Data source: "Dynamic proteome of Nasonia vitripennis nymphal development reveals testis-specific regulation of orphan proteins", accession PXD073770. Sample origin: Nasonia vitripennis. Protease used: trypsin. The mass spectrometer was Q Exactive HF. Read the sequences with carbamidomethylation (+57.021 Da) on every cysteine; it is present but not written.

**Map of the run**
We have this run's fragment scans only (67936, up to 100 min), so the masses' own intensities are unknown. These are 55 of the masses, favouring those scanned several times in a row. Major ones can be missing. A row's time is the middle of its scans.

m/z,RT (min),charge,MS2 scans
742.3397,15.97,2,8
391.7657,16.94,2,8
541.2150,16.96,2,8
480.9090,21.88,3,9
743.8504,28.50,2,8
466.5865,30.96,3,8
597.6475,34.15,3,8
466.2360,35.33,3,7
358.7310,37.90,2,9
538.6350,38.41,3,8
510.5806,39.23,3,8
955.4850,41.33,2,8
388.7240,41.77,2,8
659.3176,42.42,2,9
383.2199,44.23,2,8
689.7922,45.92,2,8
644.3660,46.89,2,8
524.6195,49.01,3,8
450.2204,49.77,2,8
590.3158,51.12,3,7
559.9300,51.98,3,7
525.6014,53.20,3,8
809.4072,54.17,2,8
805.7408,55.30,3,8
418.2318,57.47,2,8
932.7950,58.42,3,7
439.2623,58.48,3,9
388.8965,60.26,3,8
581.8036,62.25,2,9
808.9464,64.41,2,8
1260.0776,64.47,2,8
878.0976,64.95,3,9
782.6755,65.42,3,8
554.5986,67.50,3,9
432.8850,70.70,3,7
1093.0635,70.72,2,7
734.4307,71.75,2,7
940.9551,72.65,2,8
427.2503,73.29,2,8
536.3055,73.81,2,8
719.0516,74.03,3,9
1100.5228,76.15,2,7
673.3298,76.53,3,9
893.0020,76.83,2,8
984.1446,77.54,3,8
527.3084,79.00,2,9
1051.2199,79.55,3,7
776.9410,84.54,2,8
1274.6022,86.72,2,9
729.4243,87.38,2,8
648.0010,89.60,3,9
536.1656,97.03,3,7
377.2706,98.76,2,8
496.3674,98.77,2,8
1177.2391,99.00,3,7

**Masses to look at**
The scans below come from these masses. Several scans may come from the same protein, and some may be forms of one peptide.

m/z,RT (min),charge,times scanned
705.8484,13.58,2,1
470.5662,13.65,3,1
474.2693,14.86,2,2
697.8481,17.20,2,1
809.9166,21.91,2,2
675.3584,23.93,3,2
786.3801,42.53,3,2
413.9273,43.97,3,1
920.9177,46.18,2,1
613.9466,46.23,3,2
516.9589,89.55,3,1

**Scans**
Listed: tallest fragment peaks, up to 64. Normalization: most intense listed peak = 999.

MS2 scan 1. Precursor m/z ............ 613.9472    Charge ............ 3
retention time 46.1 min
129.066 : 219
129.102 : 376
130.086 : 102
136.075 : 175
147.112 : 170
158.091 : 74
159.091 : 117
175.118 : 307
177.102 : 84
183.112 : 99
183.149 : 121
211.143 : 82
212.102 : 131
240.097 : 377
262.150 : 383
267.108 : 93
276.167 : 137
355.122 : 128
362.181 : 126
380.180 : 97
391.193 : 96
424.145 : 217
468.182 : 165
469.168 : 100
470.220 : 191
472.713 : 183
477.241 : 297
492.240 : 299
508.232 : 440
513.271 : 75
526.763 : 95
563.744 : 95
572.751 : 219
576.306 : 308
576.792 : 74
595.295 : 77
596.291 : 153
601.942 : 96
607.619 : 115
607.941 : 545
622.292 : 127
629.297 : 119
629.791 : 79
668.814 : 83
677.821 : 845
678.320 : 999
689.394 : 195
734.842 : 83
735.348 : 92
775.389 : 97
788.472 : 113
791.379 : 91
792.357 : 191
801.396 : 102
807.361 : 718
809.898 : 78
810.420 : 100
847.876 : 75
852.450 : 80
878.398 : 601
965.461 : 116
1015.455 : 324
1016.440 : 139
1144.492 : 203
Sequence: QQDNPLEHAEWTESR, 99%
Explained peaks: y1-NH3 158.091 | immonium W 159.091 | y1 175.118 | internal PL-CO 183.149 | internal PL 211.143 | internal NP 212.102 | b2-NH3 240.097 | y2 262.150 | internal EH 267.108 | b3-NH3 355.122 | y3 391.193 | b4-H2O 468.182 | b4-NH3 469.168 | b8-H2O++ 472.713 | internal PLEH 477.241 | y4 492.240 | y8++ 508.232 | y9-H2O++ 563.744 | y9++ 572.751 | precursor-H2O+++ 607.941 | y10++ 629.297 | y11-H2O++ 668.814 | y11++ 677.821 | y5 678.320 | y12++ 734.842 | y12++ 13C 735.348 | y13++ 792.357 | y6 807.361 | y14-NH3++ 847.876 | y7 878.398 | y8 1015.455 | b9-NH3 1016.440 | y9 1144.492

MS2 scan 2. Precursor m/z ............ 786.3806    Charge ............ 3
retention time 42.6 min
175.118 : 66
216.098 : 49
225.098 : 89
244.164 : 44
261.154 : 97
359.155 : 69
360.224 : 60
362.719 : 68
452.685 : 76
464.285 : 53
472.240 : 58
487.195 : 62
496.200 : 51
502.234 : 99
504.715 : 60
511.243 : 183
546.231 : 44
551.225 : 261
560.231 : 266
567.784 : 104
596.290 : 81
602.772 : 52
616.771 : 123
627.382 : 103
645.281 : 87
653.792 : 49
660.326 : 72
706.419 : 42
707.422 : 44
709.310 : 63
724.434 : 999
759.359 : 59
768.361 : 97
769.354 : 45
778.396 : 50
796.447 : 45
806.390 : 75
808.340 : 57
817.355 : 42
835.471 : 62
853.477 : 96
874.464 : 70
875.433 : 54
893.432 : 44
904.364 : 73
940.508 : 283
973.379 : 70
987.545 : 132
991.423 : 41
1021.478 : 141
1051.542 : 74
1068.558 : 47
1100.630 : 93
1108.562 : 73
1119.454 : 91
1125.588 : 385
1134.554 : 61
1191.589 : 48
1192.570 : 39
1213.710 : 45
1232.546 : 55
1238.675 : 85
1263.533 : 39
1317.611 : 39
Sequence: SHS(+79.97)RENLSQIGQSEPPGLVNK, 95%
Explained peaks: internal SQ 216.098 | b2 225.098 | y2 261.154 | y3 360.224 | y7++ 362.719 | b7++ 452.685 | internal PPGLV 464.285 | b8-H2O++ 487.195 | b8++ 496.200 | b9-H3PO4++ 511.243 | b9-H2O++ 551.225 | b9++ 560.231 | b10-H3PO4++ 567.784 | b11-H3PO4++ 596.290 | b10++ 616.771 | y6 627.382 | b11++ 645.281 | b12-H3PO4++ 660.326 | b12++ 709.310 | y7 724.434 | b14-H3PO4++ 768.361 | b7-H3PO4 806.390 | b14-H2O++ 808.340 | b14++ 817.355 | y8-H2O 835.471 | y8 853.477 | b7 904.364 | y9 940.508 | b8-H2O 973.379 | b9-H3PO4 1021.478 | y10-NH3 1051.542 | y10 1068.558 | y11-NH3 1108.562 | b9 1119.454 | y11 1125.588 | b10-H3PO4 1134.554 | b11-H3PO4 1191.589 | b10 1232.546 | y12 1238.675

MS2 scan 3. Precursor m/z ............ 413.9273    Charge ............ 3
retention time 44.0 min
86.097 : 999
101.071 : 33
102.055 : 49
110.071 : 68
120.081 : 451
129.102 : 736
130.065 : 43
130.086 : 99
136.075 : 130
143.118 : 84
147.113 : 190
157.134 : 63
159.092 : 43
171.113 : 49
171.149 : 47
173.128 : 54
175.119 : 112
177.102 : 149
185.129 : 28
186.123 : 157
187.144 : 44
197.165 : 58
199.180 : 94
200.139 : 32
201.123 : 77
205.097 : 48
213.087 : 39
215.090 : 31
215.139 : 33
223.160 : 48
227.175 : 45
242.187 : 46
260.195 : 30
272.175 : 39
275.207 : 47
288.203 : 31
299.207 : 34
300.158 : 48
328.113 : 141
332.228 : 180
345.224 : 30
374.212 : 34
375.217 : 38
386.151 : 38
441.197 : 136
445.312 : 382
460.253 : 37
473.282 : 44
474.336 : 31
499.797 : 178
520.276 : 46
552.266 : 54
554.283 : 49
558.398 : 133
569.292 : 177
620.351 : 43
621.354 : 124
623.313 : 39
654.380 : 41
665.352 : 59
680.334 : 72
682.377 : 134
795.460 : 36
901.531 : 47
Sequence: KLPDDLLLGKK, 99%
Explained peaks: immonium L/I 86.097 | y1-H2O 129.102 | y1-NH3 130.086 | internal LG-CO 143.118 | y1 147.113 | internal LG 171.113 | internal GK 186.123 | internal LL-CO 199.180 | internal PD 213.087 | y4++ 223.160 | internal LL 227.175 | b2 242.187 | y2 275.207 | internal LGK 299.207 | internal PDD 328.113 | y3 332.228 | internal LPDD 441.197 | y4 445.312 | y9++ 499.797 | b5-NH3 552.266 | internal PDDLL 554.283 | y5 558.398 | b5 569.292 | a6 654.380 | b6-NH3 665.352 | b6 682.377 | b7 795.460 | y8 901.531

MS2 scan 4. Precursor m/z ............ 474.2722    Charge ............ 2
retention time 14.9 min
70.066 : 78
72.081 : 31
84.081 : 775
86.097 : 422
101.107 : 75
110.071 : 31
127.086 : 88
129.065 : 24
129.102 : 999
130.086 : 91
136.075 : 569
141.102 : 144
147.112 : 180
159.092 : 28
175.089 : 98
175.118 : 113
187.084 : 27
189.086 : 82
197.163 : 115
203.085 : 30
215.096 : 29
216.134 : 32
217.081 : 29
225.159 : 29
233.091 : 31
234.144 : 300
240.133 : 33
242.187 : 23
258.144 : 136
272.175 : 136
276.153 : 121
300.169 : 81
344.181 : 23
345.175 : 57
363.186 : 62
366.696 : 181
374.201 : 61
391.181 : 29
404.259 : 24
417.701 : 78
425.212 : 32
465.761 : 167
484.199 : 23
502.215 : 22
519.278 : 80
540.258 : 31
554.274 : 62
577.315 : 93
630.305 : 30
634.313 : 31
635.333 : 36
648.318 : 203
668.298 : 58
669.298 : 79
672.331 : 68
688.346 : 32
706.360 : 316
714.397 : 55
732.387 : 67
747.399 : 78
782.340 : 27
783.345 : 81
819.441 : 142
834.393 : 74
Sequence: KIETLESK, 99%
Explained peaks: immonium K-NH3 84.081 | immonium L/I 86.097 | a1 101.107 | y1-H2O 129.102 | y1-NH3 130.086 | y1 147.112 | y2-H2O 216.134 | b2-NH3 225.159 | y2 234.144 | b2 242.187 | internal IET 344.181 | y3-H2O 345.175 | y3 363.186 | precursor-NH3++ 465.761 | y5 577.315 | y6-H2O 688.346 | y6 706.360 | b6 714.397 | y7 819.441
Probable co-eluting peptide: LWEKDEK [z=2] - y2 276.153 | b2 300.169 | y3 391.181 | y4 519.278 | y5 648.318 | b5 672.331 | y6 834.393

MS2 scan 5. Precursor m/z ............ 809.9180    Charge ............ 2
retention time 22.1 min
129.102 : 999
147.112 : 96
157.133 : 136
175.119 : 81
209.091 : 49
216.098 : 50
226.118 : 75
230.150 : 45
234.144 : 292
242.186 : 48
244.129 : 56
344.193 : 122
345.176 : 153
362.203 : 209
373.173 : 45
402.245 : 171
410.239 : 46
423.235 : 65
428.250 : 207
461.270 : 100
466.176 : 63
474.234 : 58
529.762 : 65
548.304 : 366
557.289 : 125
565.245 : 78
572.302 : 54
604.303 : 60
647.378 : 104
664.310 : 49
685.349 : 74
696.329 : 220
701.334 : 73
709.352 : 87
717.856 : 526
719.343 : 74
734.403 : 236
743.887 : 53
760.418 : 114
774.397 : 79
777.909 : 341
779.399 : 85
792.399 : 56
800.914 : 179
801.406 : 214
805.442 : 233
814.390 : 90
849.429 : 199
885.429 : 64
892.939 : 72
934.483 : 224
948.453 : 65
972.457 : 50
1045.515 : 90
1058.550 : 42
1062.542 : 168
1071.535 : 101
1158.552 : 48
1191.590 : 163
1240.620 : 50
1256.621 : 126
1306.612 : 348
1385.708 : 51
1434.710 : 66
Sequence: ALKDEQEASVSVQSK, 99%
Explained peaks: y1-H2O 129.102 | y1 147.112 | a2 157.133 | internal QS 216.098 | y2 234.144 | internal LK 242.186 | internal KD 244.129 | y3-H2O 344.193 | y3-NH3 345.176 | y3 362.203 | internal KDE 373.173 | b4-H2O 410.239 | b4 428.250 | y4 461.270 | y5 548.304 | b5 557.289 | y6 647.378 | b6 685.349 | y13++ 717.856 | y7 734.403 | y14++ 774.397 | precursor-H2O++ 800.914 | precursor-NH3++ 801.406 | y8 805.442 | b7 814.390 | b8 885.429 | y9 934.483 | b9 972.457 | y10-NH3 1045.515 | y10 1062.542 | b10 1071.535 | b11 1158.552 | y11 1191.590 | y12 1306.612 | y13 1434.710

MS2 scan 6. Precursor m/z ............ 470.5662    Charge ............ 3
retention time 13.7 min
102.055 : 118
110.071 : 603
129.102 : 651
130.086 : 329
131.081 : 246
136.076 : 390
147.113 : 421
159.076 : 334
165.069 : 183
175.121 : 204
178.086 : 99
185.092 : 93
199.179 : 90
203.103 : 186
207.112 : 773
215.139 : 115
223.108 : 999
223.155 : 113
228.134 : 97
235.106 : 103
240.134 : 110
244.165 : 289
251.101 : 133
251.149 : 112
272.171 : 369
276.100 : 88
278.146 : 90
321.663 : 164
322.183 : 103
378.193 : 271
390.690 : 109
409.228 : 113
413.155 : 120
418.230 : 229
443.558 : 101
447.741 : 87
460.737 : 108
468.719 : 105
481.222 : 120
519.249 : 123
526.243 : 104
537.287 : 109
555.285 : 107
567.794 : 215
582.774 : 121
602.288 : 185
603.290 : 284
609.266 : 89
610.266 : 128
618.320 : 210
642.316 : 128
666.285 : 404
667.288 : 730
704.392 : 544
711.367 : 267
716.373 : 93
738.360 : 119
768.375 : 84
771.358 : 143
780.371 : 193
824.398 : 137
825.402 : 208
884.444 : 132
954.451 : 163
Sequence: M(+15.99)QHILESHAAEK, 99%
Explained peaks: immonium E 102.055 | immonium H 110.071 | y1-H2O 129.102 | y1-NH3 130.086 | y1 147.113 | b2 276.100 | y5++ 278.146 | y6++ 321.663 | b3 413.155 | y4 418.230 | b4 526.243 | y5 555.285 | y10++ 567.794 | y6 642.316 | b6 768.375 | y7 771.358 | y8 884.444

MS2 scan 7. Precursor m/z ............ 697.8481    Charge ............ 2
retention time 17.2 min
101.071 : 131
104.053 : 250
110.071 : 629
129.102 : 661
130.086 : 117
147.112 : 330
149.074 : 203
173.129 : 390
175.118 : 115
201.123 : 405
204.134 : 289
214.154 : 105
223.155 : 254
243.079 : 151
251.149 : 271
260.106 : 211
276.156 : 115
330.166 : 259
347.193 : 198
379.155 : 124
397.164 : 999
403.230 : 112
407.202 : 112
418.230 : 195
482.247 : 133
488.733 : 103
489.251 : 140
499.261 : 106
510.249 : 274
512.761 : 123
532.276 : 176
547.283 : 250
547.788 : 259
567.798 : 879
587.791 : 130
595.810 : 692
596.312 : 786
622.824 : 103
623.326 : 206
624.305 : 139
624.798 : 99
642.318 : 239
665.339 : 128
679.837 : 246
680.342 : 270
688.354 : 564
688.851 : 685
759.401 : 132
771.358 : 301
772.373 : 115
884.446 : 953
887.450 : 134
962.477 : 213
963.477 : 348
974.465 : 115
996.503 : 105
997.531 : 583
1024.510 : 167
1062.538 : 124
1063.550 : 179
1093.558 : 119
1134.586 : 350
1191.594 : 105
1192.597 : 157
Sequence: MQHILESHAAEK selected as M+1, 99%
Explained peaks: immonium Q 101.071 | immonium M 104.053 | immonium H 110.071 | y1-H2O 129.102 | y1-NH3 130.086 | y1 147.112 | internal HI-CO 223.155 | b2-NH3 243.079 | internal HI 251.149 | b2 260.106 | y2 276.156 | y3-NH3 330.166 | y3 347.193 | b3-H2O 379.155 | b3 397.164 | y4 418.230 | b8++ 488.733 | y9++ 499.261 | b4 510.249 | y10++ 567.798 | y11-H2O++ 622.824 | b5 623.326 | b11++ 624.305 | y6 642.318 | precursor-H2O++ 688.354 | precursor-H2O++ 13C 688.851 | y7 771.358 | y8 884.446 | y9 997.531 | y10 1134.586

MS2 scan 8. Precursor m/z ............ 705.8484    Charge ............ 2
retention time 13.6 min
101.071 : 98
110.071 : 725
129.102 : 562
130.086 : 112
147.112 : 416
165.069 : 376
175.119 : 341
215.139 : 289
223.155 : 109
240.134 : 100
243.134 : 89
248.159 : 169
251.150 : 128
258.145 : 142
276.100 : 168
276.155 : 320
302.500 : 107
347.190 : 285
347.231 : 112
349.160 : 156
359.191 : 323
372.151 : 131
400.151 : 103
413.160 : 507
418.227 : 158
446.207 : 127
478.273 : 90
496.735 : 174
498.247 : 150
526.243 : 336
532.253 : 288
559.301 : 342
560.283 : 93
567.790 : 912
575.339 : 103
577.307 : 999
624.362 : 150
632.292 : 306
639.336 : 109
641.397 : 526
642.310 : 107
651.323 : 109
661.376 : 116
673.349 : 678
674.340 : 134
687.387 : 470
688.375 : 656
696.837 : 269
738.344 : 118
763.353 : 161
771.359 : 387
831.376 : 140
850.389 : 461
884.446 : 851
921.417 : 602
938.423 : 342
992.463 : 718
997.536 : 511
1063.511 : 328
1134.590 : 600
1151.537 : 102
Sequence: M(+15.99)QHILESHAAEK selected as M+1, 99%
Explained peaks: immonium Q 101.071 | immonium H 110.071 | y1-H2O 129.102 | y1-NH3 130.086 | y1 147.112 | internal LE-CO 215.139 | internal HI-CO 223.155 | internal LE 243.134 | internal HI 251.150 | y2-H2O 258.145 | b2 276.100 | y2 276.155 | y3 347.190 | b3-CH4SO 349.160 | b3 413.160 | y4 418.227 | b8++ 496.735 | a4 498.247 | b4 526.243 | b9++ 532.253 | y10++ 567.790 | b11++ 632.292 | b5 639.336 | y6 642.310 | precursor-CH4SO++ 673.349 | precursor-NH3++ 696.837 | y7 771.359 | y8 884.446 | b8 992.463 | y9 997.536 | b9 1063.511 | y10 1134.590

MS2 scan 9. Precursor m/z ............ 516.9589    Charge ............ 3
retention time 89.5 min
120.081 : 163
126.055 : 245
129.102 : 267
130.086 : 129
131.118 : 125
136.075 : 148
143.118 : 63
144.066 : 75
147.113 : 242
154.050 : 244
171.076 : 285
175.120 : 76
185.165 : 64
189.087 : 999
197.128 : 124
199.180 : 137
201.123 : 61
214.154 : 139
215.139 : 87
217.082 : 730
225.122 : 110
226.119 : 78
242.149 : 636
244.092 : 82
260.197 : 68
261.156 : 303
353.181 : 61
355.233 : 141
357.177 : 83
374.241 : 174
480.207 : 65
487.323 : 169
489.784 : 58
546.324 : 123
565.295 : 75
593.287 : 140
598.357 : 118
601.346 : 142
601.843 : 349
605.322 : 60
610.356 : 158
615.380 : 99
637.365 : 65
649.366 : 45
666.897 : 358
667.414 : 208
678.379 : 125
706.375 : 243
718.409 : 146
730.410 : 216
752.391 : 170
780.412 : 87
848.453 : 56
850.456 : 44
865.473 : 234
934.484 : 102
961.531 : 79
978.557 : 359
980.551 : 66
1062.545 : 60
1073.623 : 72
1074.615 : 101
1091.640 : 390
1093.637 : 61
Sequence: SEIQILIDQLLNK with a sodium ion in place of a proton (+21.982 Da) (unlocalised), 90%
Explained peaks: y1-H2O 129.102 | y1-NH3 130.086 | y1 147.113 | a2 189.087 | internal IQ-CO 214.154 | b2 217.082 | internal IQ 242.149 | y2 261.156 | internal IQI 355.233 | y3 374.241 | y4 487.323 | y8++ 489.784 | y9++ 546.324 | y5-NH3 598.357 | y10-H2O++ 601.346 | y10-NH3++ 601.843 | y10++ 610.356 | y5 615.380 | y11++ 666.897 | y6 752.391 | y7-NH3 848.453 | y7 865.473 | b8 934.484 | y8-NH3 961.531 | y8 978.557 | b9 1062.545 | y9-H2O 1073.623 | y9-NH3 1074.615 | y9 1091.640

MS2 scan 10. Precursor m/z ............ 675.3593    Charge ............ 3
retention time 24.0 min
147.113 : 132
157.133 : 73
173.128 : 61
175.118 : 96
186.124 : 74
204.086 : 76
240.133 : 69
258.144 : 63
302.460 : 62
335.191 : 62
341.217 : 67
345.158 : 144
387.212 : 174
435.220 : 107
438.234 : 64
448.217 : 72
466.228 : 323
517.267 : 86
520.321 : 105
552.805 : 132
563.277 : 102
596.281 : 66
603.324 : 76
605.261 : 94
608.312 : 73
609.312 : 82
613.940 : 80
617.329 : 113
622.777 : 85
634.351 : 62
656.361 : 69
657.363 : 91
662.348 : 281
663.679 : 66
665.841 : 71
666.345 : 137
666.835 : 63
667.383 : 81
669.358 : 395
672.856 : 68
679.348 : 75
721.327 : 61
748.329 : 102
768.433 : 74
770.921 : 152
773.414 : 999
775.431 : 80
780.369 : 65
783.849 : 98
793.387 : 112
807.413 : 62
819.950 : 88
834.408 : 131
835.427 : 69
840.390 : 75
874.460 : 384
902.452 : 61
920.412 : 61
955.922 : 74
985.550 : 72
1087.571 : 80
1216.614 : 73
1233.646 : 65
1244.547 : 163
Sequence: EPKEPVKENVTPLQSSNK, 98%
Explained peaks: y1 147.113 | internal KE-H2O 240.133 | internal KE 258.144 | y7++ 387.212 | y4 435.220 | b4-H2O 466.228 | b9-H2O++ 517.267 | y5 563.277 | b11-H2O++ 617.329 | b6-H2O 662.348 | b12-NH3++ 666.345 | precursor-H2O+++ 669.358 | y12++ 672.856 | y14++ 770.921 | y7 773.414 | y8 874.460 | y10 1087.571 | y11 1216.614 | b11-H2O 1233.646

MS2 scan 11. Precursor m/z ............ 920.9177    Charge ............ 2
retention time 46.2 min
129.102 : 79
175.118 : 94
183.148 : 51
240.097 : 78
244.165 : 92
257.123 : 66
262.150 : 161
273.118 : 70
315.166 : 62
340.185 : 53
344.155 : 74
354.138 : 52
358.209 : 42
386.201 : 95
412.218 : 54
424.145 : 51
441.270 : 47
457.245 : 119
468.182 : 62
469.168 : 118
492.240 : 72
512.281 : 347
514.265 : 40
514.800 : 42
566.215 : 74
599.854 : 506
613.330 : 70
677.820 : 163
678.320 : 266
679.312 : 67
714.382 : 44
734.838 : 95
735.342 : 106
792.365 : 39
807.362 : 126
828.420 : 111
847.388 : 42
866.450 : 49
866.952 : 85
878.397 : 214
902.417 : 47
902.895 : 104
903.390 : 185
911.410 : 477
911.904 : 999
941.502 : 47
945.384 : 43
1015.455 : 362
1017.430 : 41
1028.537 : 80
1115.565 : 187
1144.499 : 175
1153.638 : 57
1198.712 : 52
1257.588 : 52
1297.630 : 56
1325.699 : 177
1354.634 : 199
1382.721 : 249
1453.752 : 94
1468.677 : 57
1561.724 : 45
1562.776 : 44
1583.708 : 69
Sequence: QQDNPLEHAEWTESR selected as M+1, 99%
Explained peaks: y1 175.118 | b2-NH3 240.097 | b2 257.123 | y2 262.150 | internal PLE 340.185 | a3 344.155 | b3-H2O 354.138 | b4-H2O 468.182 | b4-NH3 469.168 | y4 492.240 | b5-NH3 566.215 | y11++ 677.820 | y5 678.320 | y12++ 734.838 | y12++ 13C 735.342 | y6 807.362 | y7 878.397 | precursor-H2O++ 911.410 | precursor-NH3++ 911.904 | y8 1015.455 | y9 1144.499 | y10 1257.588 | y11 1354.634 | y12 1468.677 | y13 1583.708

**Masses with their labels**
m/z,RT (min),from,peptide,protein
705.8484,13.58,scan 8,M(+15.99)QHILESHAAEK selected as M+1,Kinectin (A0A7M7LV56)
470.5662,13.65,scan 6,M(+15.99)QHILESHAAEK,Kinectin (A0A7M7LV56)
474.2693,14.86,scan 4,KIETLESK,Kinectin (A0A7M7LV56)
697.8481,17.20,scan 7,MQHILESHAAEK selected as M+1,Kinectin (A0A7M7LV56)
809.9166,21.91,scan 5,ALKDEQEASVSVQSK,Kinectin (A0A7M7LV56)
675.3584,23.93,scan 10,EPKEPVKENVTPLQSSNK,Kinectin (A0A7M7LV56)
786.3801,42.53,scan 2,SHS(+79.97)RENLSQIGQSEPPGLVNK,Kinectin (A0A7M7LV56)
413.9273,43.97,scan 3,KLPDDLLLGKK,Kinectin (A0A7M7LV56)
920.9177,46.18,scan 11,QQDNPLEHAEWTESR selected as M+1,Kinectin (A0A7M7LV56)
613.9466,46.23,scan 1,QQDNPLEHAEWTESR,Kinectin (A0A7M7LV56)
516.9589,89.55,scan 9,SEIQILIDQLLNK with a sodium ion in place of a proton (+21.982 Da); the site is not settled,Kinectin (A0A7M7LV56)

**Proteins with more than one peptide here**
- Scans 1, 2, 3, 4, 5, 6, 7, 8, 9, 10 and 11: 8 peptides of Kinectin (A0A7M7LV56). These scans cover residues 42-52, 161-181, 240-257, 296-323, 340-354, 394-405 and 411-418 of its 1233 residues.